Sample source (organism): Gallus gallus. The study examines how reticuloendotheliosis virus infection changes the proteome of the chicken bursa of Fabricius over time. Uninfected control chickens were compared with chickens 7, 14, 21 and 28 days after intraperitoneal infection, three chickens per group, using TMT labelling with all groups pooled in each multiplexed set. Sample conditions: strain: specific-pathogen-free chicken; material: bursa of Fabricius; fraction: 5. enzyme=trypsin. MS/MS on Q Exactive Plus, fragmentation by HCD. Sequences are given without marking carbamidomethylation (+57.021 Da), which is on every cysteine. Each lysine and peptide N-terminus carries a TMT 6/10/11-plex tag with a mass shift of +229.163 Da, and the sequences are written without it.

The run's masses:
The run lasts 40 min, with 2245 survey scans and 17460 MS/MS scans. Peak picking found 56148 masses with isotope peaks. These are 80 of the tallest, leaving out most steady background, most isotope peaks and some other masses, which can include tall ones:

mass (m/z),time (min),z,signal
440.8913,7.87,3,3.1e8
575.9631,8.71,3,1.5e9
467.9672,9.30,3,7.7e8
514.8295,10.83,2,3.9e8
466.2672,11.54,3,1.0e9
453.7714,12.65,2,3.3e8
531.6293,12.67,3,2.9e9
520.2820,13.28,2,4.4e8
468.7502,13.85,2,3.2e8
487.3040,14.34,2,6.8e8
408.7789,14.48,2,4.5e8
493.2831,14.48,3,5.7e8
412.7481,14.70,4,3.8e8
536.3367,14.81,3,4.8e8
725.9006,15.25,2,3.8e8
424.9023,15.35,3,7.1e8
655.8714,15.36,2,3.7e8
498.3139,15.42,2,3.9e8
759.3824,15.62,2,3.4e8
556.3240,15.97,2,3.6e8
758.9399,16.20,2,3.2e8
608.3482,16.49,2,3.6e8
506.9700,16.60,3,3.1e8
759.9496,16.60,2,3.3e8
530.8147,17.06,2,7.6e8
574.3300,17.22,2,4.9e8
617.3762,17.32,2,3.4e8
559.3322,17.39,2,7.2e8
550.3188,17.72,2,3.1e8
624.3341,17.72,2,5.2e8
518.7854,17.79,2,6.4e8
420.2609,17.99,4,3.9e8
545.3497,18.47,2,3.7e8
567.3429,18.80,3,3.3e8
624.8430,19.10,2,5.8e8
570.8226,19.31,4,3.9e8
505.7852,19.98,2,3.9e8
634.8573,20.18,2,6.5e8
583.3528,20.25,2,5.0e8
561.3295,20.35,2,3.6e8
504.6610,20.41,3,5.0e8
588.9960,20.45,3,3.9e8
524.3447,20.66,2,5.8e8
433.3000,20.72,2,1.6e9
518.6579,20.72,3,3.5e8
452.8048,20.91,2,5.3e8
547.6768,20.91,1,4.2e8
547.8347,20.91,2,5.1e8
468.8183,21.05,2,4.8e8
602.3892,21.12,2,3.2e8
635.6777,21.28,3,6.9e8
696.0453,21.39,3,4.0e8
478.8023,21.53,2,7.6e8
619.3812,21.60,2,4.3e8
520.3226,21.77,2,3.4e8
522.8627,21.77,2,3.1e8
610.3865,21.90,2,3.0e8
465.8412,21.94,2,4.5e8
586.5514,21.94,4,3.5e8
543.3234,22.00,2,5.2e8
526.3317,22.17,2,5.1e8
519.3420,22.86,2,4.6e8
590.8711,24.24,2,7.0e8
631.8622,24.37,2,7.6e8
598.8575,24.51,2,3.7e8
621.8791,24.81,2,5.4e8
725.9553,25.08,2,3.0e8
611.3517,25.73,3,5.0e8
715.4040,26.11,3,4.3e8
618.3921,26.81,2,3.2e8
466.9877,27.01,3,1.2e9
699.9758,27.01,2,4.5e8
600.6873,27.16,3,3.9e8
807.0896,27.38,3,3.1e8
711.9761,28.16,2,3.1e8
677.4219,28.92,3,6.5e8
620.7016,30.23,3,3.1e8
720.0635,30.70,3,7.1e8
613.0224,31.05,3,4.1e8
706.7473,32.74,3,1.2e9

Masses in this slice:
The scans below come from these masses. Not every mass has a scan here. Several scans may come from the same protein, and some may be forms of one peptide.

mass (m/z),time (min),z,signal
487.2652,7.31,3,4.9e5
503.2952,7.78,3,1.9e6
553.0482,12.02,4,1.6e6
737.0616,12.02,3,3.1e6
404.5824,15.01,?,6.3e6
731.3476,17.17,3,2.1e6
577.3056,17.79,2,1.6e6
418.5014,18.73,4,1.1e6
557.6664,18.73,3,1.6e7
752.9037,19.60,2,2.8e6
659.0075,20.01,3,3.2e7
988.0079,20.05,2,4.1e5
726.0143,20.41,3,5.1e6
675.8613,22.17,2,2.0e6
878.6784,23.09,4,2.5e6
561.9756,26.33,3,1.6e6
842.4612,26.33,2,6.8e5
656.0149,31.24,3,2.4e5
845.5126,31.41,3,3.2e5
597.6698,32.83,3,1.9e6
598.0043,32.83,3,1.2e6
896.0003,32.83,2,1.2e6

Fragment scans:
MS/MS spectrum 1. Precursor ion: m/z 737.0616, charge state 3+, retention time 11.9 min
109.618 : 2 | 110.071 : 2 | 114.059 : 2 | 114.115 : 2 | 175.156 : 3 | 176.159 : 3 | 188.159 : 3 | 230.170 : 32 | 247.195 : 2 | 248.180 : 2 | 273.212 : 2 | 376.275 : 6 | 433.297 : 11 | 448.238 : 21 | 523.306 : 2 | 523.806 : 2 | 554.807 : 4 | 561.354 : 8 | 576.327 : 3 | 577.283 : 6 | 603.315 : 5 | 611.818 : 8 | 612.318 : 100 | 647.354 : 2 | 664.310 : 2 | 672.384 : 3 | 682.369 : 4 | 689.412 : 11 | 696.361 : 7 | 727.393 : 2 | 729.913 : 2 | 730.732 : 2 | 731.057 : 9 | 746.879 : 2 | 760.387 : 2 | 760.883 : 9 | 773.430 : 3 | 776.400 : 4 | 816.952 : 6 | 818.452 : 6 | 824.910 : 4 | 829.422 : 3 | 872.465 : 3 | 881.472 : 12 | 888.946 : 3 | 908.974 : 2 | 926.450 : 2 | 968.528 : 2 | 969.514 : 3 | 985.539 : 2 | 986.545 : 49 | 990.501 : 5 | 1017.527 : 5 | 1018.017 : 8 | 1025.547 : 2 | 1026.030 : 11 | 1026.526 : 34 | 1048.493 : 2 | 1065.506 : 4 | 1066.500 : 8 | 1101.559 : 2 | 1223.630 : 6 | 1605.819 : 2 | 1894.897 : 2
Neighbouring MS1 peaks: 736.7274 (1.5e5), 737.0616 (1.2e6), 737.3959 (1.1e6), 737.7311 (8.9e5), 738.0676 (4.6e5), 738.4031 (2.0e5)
Likeliest peptide: W[Dioxidation]ESSKDPAEQQGK
How sure: highly likely
Fragment annotation:
- 612.318: b6²⁺
- 986.545: y7
- 230.170: whole tag
- 448.238: b1
- 881.472: y12²⁺
- 433.297: y2
- 689.412: y4
- 731.057: p-H2O³⁺
- 760.883: b9²⁺
- 561.354: y3
- 696.361: b8²⁺
- 816.952: y11²⁺
- 1223.630: b6
- 376.275: y1
- 818.452: y5
- 577.283: b2
- 603.315: b6-H2O²⁺
- 824.910: b10²⁺
- 554.807: b5²⁺
- 773.430: y10²⁺
- 969.514: y7-NH3
- 872.465: y6-NH3
- 672.384: y4-NH3
- 888.946: b11²⁺
- 1101.559: y8
- 664.310: b3
- 729.913: y9²⁺
- 647.354: internal-SSKD
- 968.528: y7-H2O

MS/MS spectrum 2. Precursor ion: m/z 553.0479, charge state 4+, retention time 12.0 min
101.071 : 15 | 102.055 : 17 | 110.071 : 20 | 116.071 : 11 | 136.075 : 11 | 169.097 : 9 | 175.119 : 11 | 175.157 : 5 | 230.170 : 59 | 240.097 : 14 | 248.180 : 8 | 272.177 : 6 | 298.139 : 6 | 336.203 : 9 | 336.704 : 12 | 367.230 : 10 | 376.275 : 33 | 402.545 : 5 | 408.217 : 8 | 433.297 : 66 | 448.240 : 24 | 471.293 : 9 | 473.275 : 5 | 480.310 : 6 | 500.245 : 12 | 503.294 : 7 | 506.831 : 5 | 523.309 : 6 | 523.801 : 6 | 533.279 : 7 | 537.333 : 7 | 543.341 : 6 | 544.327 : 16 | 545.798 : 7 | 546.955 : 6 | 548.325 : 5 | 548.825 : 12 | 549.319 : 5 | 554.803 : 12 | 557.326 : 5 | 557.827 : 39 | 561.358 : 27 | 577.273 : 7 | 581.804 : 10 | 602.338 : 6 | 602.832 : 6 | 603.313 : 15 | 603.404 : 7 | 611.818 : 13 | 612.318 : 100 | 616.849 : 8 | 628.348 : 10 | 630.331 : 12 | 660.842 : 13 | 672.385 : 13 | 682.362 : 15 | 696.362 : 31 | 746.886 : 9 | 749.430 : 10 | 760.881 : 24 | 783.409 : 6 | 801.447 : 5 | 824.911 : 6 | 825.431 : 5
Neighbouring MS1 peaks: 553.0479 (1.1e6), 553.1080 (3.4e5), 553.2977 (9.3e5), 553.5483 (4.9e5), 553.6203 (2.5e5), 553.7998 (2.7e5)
The same neutral mass as scan 1, at another charge and at about the same time. The peaks in common include scan 1's b5²⁺, b6²⁺, b8²⁺, b9²⁺, b10²⁺, y1, y2 and y3.
Likeliest peptide: W[Dioxidation]ESSKDPAEQQGK
How sure: highly likely
Fragment annotation:
- 612.318: b6²⁺
- 433.297: y2
- 230.170: whole tag
- 376.275: y1
- 696.362: b8²⁺
- 561.358: y3
- 760.881: b9²⁺
- 448.240: b1
- 102.055: immonium E
- 544.327: y3-NH3
- 603.313: b6-H2O²⁺
- 101.071: immonium Q
- 672.385: y4-NH3
- 660.842: b7²⁺
- 554.803: b5²⁺
- 169.097: internal-PA
- 577.273: b2
- 545.798: b5-H2O²⁺
- 298.139: internal-PAE
- 824.911: b10²⁺
- 543.341: y3-H2O

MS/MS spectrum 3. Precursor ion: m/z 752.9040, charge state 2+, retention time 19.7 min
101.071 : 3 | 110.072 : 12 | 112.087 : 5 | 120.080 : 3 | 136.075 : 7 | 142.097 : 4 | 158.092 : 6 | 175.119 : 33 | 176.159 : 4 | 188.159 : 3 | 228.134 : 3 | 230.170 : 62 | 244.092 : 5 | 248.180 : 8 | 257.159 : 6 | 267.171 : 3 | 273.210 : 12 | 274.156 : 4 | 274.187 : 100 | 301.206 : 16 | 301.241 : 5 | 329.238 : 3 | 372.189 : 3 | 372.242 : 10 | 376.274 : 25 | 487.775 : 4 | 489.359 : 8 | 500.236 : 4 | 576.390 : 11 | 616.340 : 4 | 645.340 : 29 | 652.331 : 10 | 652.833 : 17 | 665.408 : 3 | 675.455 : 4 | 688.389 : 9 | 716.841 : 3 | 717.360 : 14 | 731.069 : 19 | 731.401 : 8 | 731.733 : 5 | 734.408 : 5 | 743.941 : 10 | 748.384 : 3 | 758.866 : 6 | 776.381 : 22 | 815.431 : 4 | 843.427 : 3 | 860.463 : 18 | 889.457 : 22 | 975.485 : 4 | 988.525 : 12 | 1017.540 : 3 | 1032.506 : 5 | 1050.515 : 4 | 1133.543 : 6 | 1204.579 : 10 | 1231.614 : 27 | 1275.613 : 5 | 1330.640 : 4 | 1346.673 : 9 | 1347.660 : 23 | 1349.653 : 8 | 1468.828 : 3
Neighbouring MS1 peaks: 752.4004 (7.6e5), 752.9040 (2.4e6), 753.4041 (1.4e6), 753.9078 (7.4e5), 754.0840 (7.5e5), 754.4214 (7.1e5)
Likeliest peptide: AATGDMIVQDVR
How sure: almost certain
Fragment annotation:
- 274.187: y2
- 230.170: whole tag
- 175.119: y1
- 645.340: b5
- 1231.614: b10
- 776.381: b6
- 889.457: b7
- 860.463: y7
- 301.206: b1
- 273.210: a1
- 988.525: b8
- 372.242: b2
- 1204.579: y11
- 158.092: y1-NH3
- 1133.543: y10
- 257.159: y2-NH3
- 1032.506: y9
- 244.092: internal-QD
- 112.087: immonium R-NH3
- 500.236: y4-NH3
- 616.340: y5
- 975.485: y8
- 101.071: immonium Q
- 843.427: y7-NH3
- 748.384: a6
- 372.189: y3-NH3
- 228.134: internal-VQ

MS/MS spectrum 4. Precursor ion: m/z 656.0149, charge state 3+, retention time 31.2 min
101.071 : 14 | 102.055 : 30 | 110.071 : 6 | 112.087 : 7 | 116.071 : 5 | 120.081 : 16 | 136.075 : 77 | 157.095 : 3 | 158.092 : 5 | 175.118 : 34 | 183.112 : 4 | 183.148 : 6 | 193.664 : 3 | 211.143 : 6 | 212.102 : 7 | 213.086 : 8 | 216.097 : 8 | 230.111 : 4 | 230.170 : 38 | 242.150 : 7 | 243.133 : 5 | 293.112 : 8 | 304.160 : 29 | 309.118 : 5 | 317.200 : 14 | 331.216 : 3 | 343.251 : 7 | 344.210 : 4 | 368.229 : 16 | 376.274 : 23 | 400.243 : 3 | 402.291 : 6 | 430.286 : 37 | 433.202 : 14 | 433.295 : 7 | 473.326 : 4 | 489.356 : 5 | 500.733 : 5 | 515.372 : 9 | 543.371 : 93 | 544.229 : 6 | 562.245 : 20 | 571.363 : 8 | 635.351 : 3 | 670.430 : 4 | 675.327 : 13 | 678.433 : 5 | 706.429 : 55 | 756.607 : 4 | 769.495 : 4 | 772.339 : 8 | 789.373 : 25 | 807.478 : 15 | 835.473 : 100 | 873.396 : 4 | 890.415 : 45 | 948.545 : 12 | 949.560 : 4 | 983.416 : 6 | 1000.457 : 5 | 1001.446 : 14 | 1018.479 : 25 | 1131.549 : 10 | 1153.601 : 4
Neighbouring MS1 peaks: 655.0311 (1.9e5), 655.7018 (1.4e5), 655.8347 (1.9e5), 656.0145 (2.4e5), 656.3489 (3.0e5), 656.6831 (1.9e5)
Likeliest peptide: SLLYELQTNLEEER
How sure: almost certain
Fragment annotation:
- 835.473: b5
- 543.371: b3
- 136.075: immonium Y
- 706.429: b4
- 890.415: y7
- 230.170: whole tag
- 430.286: b2
- 175.118: y1
- 102.055: immonium E
- 304.160: y2
- 1018.479: y8
- 789.373: y6
- 562.245: y4
- 807.478: a5
- 1001.446: y8-NH3
- 317.200: b1
- 433.202: y3
- 101.071: immonium Q
- 675.327: y5
- 948.545: b6
- 1131.549: y9
- 515.372: a3
- 216.097: internal-TN
- 772.339: y6-NH3
- 293.112: internal-YE
- 212.102: internal-QT-H2O
- 242.150: internal-LQ
- 112.087: immonium R-NH3
- 544.229: y4-H2O
- 402.291: a2
- 158.092: y1-NH3
- 678.433: a4
- 243.133: internal-EL
- 500.733: y8-H2O²⁺
- 1000.457: y8-H2O
- 230.111: internal-QT
- 873.396: y7-NH3

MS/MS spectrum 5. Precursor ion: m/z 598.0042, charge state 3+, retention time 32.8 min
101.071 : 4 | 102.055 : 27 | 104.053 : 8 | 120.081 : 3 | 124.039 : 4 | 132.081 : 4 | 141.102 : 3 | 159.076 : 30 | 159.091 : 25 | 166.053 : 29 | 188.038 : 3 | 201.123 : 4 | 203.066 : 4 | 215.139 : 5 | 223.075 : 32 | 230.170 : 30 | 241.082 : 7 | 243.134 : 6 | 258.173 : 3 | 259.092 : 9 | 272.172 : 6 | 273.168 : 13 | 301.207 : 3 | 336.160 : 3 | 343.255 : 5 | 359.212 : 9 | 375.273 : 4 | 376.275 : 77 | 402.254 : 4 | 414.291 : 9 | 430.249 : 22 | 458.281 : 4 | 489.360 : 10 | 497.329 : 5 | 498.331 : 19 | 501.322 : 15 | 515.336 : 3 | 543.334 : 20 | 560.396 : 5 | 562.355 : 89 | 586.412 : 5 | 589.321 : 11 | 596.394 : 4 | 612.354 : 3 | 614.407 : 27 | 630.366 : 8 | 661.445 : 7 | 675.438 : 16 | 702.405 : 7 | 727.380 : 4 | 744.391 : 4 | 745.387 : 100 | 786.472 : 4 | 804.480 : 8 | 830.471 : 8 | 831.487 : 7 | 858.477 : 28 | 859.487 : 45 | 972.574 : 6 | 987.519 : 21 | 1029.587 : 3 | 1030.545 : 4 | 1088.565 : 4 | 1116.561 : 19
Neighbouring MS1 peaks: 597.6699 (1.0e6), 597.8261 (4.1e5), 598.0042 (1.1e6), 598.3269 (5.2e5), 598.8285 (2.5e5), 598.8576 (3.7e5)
Likeliest peptide: EAISDLEELWK selected as M+1
How sure: almost certain
Fragment annotation:
- 745.387: b5
- 562.355: y2
- 376.275: y1
- 859.487: b6+i
- 230.170: whole tag
- 858.477: b6
- 102.055: immonium E
- 159.091: immonium W
- 430.249: b2
- 987.519: b7
- 543.334: b3
- 1116.561: b8
- 675.438: y3
- 273.168: y2-NH3²⁺
- 259.092: internal-EE
- 359.212: b1
- 804.480: y4
- 630.366: b4
- 241.082: internal-EE-H2O
- 243.134: internal-LE
- 215.139: internal-LE-CO
- 727.380: b5-H2O
- 201.123: internal-IS
- 402.254: a2
- 203.066: internal-SD
- 786.472: y4-H2O
- 1088.565: a8
- 1029.587: y6-NH3
- 515.336: a3
- 612.354: b4-H2O

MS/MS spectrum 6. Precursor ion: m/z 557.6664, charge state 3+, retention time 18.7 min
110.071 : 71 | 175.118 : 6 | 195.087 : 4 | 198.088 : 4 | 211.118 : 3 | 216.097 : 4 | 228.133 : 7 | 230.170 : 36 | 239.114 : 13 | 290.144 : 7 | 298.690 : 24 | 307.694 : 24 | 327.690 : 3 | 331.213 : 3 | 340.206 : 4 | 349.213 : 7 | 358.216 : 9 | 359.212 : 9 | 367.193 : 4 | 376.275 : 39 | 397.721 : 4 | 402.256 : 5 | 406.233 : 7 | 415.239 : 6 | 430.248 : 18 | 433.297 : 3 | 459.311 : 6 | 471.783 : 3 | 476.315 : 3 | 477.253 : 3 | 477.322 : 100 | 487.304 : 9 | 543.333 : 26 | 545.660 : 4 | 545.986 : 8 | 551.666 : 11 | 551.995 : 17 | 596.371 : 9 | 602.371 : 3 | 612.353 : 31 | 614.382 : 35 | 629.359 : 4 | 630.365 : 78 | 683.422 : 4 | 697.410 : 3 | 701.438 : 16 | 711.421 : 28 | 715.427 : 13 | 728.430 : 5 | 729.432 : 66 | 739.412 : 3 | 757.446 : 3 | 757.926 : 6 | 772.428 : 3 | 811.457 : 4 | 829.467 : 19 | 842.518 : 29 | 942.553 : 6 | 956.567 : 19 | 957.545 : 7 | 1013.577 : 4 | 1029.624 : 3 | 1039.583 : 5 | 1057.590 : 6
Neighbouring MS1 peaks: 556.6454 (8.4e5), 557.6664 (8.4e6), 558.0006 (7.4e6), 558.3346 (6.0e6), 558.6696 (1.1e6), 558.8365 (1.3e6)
Likeliest peptide: EALSVINTHTK
How sure: almost certain
Fragment annotation:
- 477.322: y2
- 630.365: b4
- 110.071: immonium H
- 729.432: b5
- 376.275: y1
- 230.170: whole tag
- 614.382: y3
- 612.353: b4-H2O
- 842.518: b6
- 711.421: b5-H2O
- 543.333: b3
- 307.694: y3²⁺
- 298.690: y3-H2O²⁺
- 956.567: b7
- 829.467: y5
- 430.248: b2
- 551.995: p-H2O³⁺+i
- 701.438: a5
- 239.114: internal-TH
- 715.427: y4
- 551.666: p-H2O³⁺
- 359.212: b1
- 358.216: y4²⁺
- 596.371: y3-H2O
- 228.133: internal-IN
- 406.233: y5-H2O²⁺
- 349.213: y4-H2O²⁺
- 415.239: y5²⁺
- 459.311: y2-H2O
- 942.553: y6
- 402.256: a2
- 811.457: y5-H2O
- 198.088: internal-NT-H2O
- 216.097: internal-NT
- 331.213: a1
- 697.410: y4-H2O
- 211.118: internal-TH-CO
- 471.783: y6²⁺
- 602.371: a4

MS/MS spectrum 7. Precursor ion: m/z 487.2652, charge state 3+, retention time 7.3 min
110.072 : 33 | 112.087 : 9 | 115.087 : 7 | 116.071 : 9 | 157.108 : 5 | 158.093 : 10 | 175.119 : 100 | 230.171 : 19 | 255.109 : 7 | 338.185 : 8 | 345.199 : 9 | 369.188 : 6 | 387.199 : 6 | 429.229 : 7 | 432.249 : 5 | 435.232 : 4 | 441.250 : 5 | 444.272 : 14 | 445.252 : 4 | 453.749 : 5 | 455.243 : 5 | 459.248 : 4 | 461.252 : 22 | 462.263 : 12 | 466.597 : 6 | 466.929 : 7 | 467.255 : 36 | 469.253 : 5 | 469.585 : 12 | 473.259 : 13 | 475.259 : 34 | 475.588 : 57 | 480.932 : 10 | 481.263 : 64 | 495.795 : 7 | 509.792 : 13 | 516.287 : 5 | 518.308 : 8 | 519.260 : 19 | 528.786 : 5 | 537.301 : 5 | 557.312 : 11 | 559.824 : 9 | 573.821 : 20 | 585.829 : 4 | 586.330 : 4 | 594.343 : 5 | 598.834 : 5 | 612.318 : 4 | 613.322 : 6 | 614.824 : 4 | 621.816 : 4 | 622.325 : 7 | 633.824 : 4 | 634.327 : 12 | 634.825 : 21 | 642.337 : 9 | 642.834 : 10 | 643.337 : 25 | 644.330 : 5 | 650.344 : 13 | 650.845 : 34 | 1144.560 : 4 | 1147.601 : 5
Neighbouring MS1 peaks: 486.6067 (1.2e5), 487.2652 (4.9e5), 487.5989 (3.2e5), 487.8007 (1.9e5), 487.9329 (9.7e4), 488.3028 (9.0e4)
Likeliest peptide: SSDRLERPDR
How sure: almost certain
Fragment annotation:
- 175.119: y1
- 481.263: p-H2O³⁺
- 643.337: b9²⁺
- 634.825: b9-NH3²⁺
- 519.260: b3
- 230.171: whole tag
- 634.327: b9-H2O²⁺
- 462.263: y7-H2O²⁺
- 158.093: y1-NH3
- 112.087: immonium R-NH3
- 338.185: b4²⁺
- 387.199: y3
- 369.188: y3-H2O
- 528.786: y8²⁺
- 537.301: b7²⁺
- 157.108: y1-H2O
- 586.330: b8²⁺+i
- 585.829: b8²⁺
- 459.248: b6²⁺

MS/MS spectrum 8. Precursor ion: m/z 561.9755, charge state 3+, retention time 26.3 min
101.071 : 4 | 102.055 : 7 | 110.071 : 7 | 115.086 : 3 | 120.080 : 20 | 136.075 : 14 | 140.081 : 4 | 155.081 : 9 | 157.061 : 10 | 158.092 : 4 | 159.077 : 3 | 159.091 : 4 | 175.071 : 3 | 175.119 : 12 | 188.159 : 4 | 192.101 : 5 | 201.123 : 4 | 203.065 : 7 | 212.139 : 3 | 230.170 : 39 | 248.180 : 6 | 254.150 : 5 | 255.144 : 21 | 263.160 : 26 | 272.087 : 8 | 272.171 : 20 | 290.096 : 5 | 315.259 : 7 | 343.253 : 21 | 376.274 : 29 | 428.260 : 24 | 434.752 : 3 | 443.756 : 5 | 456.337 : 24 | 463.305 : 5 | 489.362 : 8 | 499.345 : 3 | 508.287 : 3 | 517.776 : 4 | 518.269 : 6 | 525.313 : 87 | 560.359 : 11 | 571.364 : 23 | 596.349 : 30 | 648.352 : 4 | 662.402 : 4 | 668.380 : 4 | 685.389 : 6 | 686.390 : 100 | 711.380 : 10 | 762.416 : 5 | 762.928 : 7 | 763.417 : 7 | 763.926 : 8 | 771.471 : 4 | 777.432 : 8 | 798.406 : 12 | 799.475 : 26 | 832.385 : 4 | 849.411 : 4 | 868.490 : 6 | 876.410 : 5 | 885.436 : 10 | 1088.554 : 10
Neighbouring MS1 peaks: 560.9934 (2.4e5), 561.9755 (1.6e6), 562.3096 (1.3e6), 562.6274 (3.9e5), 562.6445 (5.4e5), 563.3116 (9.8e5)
Likeliest peptide: ILN[Deamidated]DLSSDAPGVPR
How sure: almost certain
Fragment annotation:
- 686.390: b4
- 525.313: y5
- 230.170: whole tag
- 596.349: y6
- 263.160: y5²⁺
- 799.475: b5
- 428.260: y4
- 456.337: b2
- 571.364: b3
- 255.144: y2-NH3
- 343.253: b1
- 272.171: y2
- 798.406: y8
- 175.119: y1
- 1088.554: b8
- 885.436: y9
- 157.061: internal-SS-H2O
- 711.380: y7
- 155.081: internal-PG
- 272.087: internal-SSD-H2O
- 203.065: internal-SD
- 315.259: a1
- 868.490: b6-H2O
- 254.150: internal-PGV
- 290.096: internal-SSD
- 158.092: y1-NH3
- 201.123: internal-LS
- 668.380: b4-H2O
- 175.071: internal-SS
- 508.287: y5-NH3

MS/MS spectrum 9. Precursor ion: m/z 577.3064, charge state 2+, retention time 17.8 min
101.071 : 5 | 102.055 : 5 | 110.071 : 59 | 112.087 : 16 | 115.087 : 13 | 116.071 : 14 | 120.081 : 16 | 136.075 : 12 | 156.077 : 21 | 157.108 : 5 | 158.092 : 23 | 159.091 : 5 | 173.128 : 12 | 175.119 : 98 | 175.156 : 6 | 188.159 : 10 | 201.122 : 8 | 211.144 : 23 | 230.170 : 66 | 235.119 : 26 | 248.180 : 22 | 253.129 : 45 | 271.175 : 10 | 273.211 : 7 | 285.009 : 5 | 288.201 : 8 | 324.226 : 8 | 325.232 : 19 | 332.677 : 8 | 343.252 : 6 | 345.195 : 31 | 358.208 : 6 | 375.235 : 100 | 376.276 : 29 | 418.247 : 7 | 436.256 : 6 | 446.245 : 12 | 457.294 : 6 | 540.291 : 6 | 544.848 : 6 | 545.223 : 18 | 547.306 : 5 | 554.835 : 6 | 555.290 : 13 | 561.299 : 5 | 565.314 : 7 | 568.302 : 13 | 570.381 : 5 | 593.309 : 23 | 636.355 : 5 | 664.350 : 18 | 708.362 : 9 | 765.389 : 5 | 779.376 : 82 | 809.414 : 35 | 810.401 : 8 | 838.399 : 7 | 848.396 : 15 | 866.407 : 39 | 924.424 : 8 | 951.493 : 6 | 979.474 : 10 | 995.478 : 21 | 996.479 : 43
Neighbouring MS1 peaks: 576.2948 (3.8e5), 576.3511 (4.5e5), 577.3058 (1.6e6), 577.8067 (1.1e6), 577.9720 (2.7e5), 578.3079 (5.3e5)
Likeliest peptide: DTFADSLR
How sure: almost certain
Fragment annotation:
- 375.235: y3
- 175.119: y1
- 779.376: b5
- 230.170: whole tag
- 866.407: b6
- 809.414: y7
- 345.195: b1
- 593.309: b3
- 158.092: y1-NH3
- 664.350: b4
- 112.087: immonium R-NH3
- 120.081: immonium F
- 848.396: b6-H2O
- 568.302: p-H2O²⁺
- 173.128: internal-SL-CO
- 446.245: b2
- 271.175: y2-NH3
- 708.362: y6
- 288.201: y2
- 201.122: internal-SL
- 565.314: a3
- 418.247: a2
- 358.208: y3-NH3
- 636.355: a4
- 157.108: y1-H2O
- 561.299: y5

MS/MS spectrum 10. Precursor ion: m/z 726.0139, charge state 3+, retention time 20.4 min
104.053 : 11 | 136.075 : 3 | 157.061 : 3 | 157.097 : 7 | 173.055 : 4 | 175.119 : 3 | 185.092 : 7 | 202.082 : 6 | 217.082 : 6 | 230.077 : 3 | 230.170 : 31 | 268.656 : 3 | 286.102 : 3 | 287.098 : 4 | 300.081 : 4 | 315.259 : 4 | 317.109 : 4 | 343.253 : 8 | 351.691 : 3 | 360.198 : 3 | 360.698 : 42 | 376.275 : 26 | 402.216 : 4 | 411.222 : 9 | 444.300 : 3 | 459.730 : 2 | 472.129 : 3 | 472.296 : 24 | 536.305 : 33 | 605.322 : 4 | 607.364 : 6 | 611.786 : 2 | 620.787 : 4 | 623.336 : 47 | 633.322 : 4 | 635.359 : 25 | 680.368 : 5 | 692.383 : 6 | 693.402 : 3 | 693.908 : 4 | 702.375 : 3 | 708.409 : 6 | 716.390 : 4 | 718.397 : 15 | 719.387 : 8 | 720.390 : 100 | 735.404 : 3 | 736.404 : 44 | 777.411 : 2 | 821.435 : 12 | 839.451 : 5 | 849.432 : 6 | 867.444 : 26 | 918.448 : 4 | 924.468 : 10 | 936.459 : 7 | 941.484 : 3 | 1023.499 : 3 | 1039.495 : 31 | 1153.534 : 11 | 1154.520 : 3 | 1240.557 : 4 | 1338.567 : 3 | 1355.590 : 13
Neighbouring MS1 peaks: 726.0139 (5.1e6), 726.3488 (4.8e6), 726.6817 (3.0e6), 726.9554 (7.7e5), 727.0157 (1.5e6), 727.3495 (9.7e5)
Likeliest peptide: LEYTMGDNSDTPSCK
How sure: almost certain
Fragment annotation:
- 720.390: y4
- 623.336: y3
- 736.404: b4
- 360.698: y4²⁺
- 536.305: y2
- 1039.495: b7
- 230.170: whole tag
- 867.444: b5
- 376.275: y1
- 635.359: b3
- 472.296: b2
- 718.397: b4-H2O
- 1355.590: b10
- 821.435: y5
- 104.053: immonium M
- 1153.534: b8
- 924.468: b6
- 411.222: y5²⁺
- 343.253: b1
- 936.459: y6
- 185.092: internal-PS
- 157.097: internal-PS-CO
- 202.082: internal-NS
- 849.432: b5-H2O
- 708.409: a4
- 607.364: a3
- 217.082: internal-DT
- 839.451: a5
- 918.448: y6-H2O
- 173.055: internal-GD
- 287.098: internal-GDN
- 402.216: y5-H2O²⁺
- 315.259: a1
- 1240.557: b9
- 317.109: internal-DNS
- 605.322: y3-H2O
- 702.375: y4-H2O
- 136.075: immonium Y
- 444.300: a2
- 1338.567: b10-NH3
- 230.077: internal-DN
- 351.691: y4-H2O²⁺
- 268.656: y2²⁺
- 1023.499: y7
- 459.730: y6-H2O²⁺

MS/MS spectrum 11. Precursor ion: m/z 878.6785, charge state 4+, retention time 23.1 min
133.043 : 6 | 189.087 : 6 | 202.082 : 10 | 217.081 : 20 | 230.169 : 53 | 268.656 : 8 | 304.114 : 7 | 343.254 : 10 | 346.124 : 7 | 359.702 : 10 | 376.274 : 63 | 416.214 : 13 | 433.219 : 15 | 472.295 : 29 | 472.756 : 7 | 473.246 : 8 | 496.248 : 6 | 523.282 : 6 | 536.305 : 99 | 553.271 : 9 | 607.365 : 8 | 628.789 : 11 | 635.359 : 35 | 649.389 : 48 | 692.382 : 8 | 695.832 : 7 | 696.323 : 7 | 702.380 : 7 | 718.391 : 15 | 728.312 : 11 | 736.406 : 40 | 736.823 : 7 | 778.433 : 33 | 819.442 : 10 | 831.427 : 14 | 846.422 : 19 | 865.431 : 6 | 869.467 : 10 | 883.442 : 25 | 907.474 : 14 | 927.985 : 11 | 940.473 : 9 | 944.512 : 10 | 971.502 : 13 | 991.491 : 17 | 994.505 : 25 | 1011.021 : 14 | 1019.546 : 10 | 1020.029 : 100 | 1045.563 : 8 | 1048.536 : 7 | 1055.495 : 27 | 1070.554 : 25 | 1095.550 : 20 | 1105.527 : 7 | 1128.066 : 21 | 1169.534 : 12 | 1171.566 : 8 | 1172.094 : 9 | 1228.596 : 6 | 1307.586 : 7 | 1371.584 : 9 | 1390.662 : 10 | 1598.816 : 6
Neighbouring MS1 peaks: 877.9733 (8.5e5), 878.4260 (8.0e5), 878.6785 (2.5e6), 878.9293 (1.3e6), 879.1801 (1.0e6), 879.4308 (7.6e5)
Likeliest peptide: LEYTM[Oxidation]GDNSDTPSCKELTSEELCK selected as M+1
How sure: almost certain
Fragment annotation:
- 1020.029: y13²⁺
- 536.305: y2
- 376.274: y1
- 230.169: whole tag
- 649.389: y3
- 736.406: b4
- 635.359: b3
- 778.433: y4
- 472.295: b2
- 1055.495: b7
- 883.442: b5
- 994.505: y6
- 1070.554: y14²⁺
- 1128.066: y15²⁺
- 1095.550: y7
- 217.081: internal-DT
- 991.491: b7-CH4SO
- 718.391: b4-H2O
- 1011.021: y13-H2O²⁺
- 831.427: internal-PSCKE
- 907.474: y5
- 971.502: y12²⁺
- 1169.534: b8
- 927.985: y11²⁺
- 819.442: b5-CH4SO
- 343.254: b1
- 202.082: internal-NS
- 944.512: internal-PSCKEL
- 1371.584: b10
- 607.365: a3
- 268.656: y2²⁺
- 346.124: internal-SEE
- 1105.527: b8-CH4SO
- 702.380: internal-PSCK
- 1307.586: b10-CH4SO
- 304.114: internal-SDT
- 133.043: immonium C(cam)
- 189.087: internal-TS
- 1228.596: y17²⁺
- 865.431: b5-H2O

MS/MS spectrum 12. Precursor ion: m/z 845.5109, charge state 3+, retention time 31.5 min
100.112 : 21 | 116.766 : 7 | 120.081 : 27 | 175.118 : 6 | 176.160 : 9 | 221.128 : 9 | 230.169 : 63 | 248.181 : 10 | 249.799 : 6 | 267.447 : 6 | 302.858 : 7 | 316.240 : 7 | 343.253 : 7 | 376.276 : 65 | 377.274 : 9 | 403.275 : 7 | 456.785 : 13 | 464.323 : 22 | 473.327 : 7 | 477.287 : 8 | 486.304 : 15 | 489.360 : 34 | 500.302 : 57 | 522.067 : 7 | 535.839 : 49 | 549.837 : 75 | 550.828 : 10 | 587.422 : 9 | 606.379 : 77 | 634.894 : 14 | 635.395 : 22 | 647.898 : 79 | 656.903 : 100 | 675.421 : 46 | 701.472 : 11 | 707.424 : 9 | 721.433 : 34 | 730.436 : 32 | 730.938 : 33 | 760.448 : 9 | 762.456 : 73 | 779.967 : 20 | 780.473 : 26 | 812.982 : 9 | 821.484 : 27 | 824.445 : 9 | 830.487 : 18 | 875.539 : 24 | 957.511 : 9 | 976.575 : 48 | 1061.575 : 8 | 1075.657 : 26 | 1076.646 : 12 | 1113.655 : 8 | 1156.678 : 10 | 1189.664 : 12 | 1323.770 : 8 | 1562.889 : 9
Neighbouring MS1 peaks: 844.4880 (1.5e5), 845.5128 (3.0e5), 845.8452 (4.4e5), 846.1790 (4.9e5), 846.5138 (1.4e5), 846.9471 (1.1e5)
Likeliest peptide: KNPNSVLTFVTLSGELK
How sure: almost certain
Fragment annotation:
- 656.903: b8²⁺
- 647.898: b8-H2O²⁺
- 606.379: b7²⁺
- 549.837: b6²⁺
- 762.456: y5
- 376.276: y1
- 230.169: whole tag
- 500.302: b5²⁺
- 976.575: y7
- 675.421: y4
- 721.433: b9-H2O²⁺
- 489.360: y2
- 730.938: b9²⁺+i
- 730.436: b9²⁺
- 821.484: b11-H2O²⁺
- 120.081: immonium F
- 780.473: b10²⁺+i
- 1075.657: y8
- 875.539: y6
- 779.967: b10²⁺
- 830.487: b11²⁺
- 456.785: b4²⁺
- 701.472: b2
- 587.422: b1
- 1323.770: y10

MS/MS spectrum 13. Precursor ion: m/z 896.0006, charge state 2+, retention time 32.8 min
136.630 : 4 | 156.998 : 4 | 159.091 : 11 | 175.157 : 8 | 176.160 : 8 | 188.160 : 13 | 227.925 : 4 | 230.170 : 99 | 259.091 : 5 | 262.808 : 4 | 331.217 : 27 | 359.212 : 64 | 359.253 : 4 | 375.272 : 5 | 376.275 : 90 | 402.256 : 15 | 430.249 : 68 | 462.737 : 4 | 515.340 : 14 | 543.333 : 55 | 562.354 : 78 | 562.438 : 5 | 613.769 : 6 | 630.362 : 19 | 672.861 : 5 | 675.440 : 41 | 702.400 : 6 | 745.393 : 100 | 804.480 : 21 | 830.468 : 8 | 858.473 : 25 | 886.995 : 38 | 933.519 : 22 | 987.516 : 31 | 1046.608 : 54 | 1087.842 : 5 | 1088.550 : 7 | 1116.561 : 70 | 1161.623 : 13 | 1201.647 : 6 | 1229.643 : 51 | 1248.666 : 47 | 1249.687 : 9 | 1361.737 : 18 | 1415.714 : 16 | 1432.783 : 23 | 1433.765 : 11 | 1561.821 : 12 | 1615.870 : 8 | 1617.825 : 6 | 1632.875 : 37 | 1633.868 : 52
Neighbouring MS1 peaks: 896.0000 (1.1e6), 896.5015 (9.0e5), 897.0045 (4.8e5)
Likeliest peptide: EAISDLEELWK
How sure: almost certain
Fragment annotation:
- 745.393: b5
- 230.170: whole tag
- 376.275: y1
- 562.354: y2
- 1116.561: b8
- 430.249: b2
- 359.212: b1
- 543.333: b3
- 1046.608: y6
- 1229.643: b9
- 1248.666: y8
- 675.440: y3
- 886.995: p-H2O²⁺
- 987.516: b7
- 331.217: a1
- 858.473: b6
- 1432.783: y10
- 933.519: y5
- 804.480: y4
- 630.362: b4
- 1361.737: y9
- 1415.714: b10
- 402.256: a2
- 515.340: a3
- 1161.623: y7
- 159.091: immonium W
- 1201.647: a9
- 672.861: y9-NH3²⁺
- 259.091: internal-EE
- 359.253: y1-NH3

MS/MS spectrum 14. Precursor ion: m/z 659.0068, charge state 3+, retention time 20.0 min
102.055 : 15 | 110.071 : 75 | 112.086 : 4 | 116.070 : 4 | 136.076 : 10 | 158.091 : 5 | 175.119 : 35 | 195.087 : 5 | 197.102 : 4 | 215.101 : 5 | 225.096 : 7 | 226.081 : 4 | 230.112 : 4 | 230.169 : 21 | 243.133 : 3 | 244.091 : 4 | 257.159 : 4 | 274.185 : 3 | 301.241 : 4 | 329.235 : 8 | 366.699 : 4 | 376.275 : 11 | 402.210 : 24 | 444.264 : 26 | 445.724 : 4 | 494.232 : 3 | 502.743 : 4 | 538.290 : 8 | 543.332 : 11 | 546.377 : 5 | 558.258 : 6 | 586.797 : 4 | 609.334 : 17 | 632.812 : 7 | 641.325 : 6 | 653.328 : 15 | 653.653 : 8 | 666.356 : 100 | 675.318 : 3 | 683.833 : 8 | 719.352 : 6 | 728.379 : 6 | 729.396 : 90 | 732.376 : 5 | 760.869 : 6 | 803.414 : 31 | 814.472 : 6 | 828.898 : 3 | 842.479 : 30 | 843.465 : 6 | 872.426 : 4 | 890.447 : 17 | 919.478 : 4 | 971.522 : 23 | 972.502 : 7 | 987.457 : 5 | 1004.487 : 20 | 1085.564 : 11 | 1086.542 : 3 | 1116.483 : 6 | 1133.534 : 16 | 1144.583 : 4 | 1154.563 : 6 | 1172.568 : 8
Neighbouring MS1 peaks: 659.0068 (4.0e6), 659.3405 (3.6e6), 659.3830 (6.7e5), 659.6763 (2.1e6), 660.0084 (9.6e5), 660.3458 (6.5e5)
Likeliest peptide: VDVDALENSHGATYVR
How sure: almost certain
Fragment annotation:
- 666.356: y6
- 729.396: b5
- 110.071: immonium H
- 175.119: y1
- 803.414: y7
- 842.479: b6
- 444.264: b2
- 402.210: y7²⁺
- 971.522: b7
- 230.169: whole tag
- 1004.487: y9
- 609.334: y5
- 890.447: y8
- 1133.534: y10
- 102.055: immonium E
- 653.328: p-NH3³⁺
- 543.332: b3
- 1085.564: b8
- 136.076: immonium Y
- 329.235: b1
- 225.096: internal-SH
- 558.258: y10-H2O²⁺
- 195.087: internal-HG
- 215.101: internal-DV
- 158.091: y1-NH3
- 987.457: y9-NH3
- 257.159: y2-NH3
- 244.091: internal-EN
- 445.724: y8²⁺
- 226.081: internal-EN-H2O
- 230.112: internal-GAT
- 112.086: immonium R-NH3
- 502.743: y9²⁺
- 301.241: a1
- 197.102: internal-SH-CO
- 274.185: y2
- 494.232: y9-NH3²⁺
- 243.133: internal-LE

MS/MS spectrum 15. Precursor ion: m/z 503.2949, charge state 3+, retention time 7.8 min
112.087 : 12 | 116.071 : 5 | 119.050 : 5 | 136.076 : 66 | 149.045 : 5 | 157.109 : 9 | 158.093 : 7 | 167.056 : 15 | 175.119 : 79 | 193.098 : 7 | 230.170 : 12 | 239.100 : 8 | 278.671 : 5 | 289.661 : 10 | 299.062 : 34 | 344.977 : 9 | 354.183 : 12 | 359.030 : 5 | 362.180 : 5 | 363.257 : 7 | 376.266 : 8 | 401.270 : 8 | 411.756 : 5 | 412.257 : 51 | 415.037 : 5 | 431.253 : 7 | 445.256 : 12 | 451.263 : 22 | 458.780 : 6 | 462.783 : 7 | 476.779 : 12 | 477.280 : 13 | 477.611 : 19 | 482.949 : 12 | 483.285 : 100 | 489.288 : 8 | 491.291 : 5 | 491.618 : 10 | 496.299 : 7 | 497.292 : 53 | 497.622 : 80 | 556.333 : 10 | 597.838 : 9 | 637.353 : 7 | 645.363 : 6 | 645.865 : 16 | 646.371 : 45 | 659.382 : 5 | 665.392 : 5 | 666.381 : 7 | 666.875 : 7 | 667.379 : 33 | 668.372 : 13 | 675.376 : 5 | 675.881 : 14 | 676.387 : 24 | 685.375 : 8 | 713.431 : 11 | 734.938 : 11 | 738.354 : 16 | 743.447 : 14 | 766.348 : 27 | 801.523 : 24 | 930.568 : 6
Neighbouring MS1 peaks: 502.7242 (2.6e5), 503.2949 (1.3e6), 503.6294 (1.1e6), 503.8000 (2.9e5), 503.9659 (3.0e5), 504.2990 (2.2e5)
Likeliest peptide: no peptide assigned

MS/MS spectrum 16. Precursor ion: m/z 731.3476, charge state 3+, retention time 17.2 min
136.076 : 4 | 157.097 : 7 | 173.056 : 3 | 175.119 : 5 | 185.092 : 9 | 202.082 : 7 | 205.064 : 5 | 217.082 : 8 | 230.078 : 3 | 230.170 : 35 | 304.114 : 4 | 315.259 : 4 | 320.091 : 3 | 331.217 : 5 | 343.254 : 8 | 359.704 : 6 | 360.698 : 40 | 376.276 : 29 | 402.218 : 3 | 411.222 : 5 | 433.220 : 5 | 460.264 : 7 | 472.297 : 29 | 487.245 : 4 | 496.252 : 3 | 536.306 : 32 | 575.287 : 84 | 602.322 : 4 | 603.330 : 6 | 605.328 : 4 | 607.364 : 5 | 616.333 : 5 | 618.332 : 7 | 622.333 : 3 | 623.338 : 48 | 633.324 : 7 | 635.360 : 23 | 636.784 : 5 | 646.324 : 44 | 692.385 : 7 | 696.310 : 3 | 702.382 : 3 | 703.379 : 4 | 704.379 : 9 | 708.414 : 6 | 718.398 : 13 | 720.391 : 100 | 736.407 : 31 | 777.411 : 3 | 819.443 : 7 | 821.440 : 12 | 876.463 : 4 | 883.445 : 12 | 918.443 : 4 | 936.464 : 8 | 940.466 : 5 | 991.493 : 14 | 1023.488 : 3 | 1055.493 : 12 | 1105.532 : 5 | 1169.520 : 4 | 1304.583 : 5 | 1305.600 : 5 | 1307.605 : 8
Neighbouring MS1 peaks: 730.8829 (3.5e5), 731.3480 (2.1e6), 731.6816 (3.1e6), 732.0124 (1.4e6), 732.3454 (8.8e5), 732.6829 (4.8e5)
Relative to scan 10, this peptide measures about 16.00 Da heavier. Shared peaks include that scan's y2, y3, y4, y4²⁺, y5, y5²⁺, y6 and y7. Moved by the same mass: scan 10's b5 to 883.445, b6 to 940.466, b7 to 1055.493.
Likeliest peptide: LEYTM[Oxidation]GDNSDTPSCK
How sure: almost certain
Fragment annotation:
- 720.391: y4
- 623.338: y3
- 360.698: y4²⁺
- 230.170: whole tag
- 536.306: y2
- 736.407: b4
- 472.297: b2
- 376.276: y1
- 635.360: b3
- 991.493: b7-CH4SO
- 718.398: b4-H2O
- 883.445: b5
- 821.440: y5
- 1055.493: b7
- 185.092: internal-PS
- 936.464: y6
- 343.254: b1
- 217.082: internal-DT
- 819.443: b5-CH4SO
- 202.082: internal-NS
- 157.097: internal-PS-CO
- 708.414: a4
- 940.466: b6
- 411.222: y5²⁺
- 1105.532: b8-CH4SO
- 205.064: internal-M[Oxidation]G
- 607.364: a3
- 315.259: a1
- 136.076: immonium Y
- 304.114: internal-SDT
- 876.463: b6-CH4SO
- 605.328: y3-H2O
- 230.078: internal-DN
- 1023.488: y7
- 702.382: y4-H2O
- 173.056: internal-GD
- 402.218: y5-H2O²⁺
- 320.091: internal-M[Oxidation]GD

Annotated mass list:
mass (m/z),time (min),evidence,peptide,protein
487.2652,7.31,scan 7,SSDRLERPDR,EIF4G1
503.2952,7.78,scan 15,unlabelled,-
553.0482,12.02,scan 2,W[Dioxidation]ESSKDPAEQQGK,EIF4G1
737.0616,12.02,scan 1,W[Dioxidation]ESSKDPAEQQGK,EIF4G1
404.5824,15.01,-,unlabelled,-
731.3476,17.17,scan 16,LEYTM[Oxidation]GDNSDTPSCK,EIF4G1
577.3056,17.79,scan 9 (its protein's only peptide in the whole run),DTFADSLR,GNPTAB (rests on one peptide)
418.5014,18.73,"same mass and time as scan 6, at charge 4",EALSVINTHTK,SRP72
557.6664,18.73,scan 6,EALSVINTHTK,SRP72
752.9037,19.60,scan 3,AATGDMIVQDVR,PBLD
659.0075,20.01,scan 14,VDVDALENSHGATYVR,SRP72
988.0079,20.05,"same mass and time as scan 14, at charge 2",VDVDALENSHGATYVR,SRP72
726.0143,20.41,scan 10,LEYTMGDNSDTPSCK,EIF4G1
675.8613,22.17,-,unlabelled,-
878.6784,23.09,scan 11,LEYTM[Oxidation]GDNSDTPSCKELTSEELCK selected as M+1,EIF4G1
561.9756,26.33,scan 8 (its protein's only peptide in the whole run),ILN[Deamidated]DLSSDAPGVPR,CREB1 (rests on one peptide)
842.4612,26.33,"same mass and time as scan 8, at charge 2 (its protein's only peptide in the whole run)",ILN[Deamidated]DLSSDAPGVPR,CREB1 (rests on one peptide)
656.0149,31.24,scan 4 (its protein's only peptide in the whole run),SLLYELQTNLEEER,Tmc7 (rests on one peptide)
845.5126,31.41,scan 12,KNPNSVLTFVTLSGELK,PBLD
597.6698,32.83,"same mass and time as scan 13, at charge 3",EAISDLEELWK,SRP72
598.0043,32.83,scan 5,EAISDLEELWK selected as M+1,SRP72
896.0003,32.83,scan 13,EAISDLEELWK,SRP72

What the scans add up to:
- Scans 1, 2, 7, 10, 11 and 16: 4 peptides of Eukaryotic translation initiation factor 4 gamma 1 (EIF4G1, A0A8V0Z8Y0). These scans cover residues 1208-1217, 1470-1493 and 1611-1623 of its 1647 residues.
- Scans 3 and 12: 2 peptides of Phenazine biosynthesis like protein domain containing (PBLD, A0A8V0ZSL1). These scans cover residues 95-111 and 142-153 of its 288 residues.
- Scans 5, 6, 13 and 14: 3 peptides of Signal recognition particle subunit SRP72 (SRP72, A0A8V0XLE4). These scans cover residues 64-74, 466-476 and 517-532 of its 671 residues.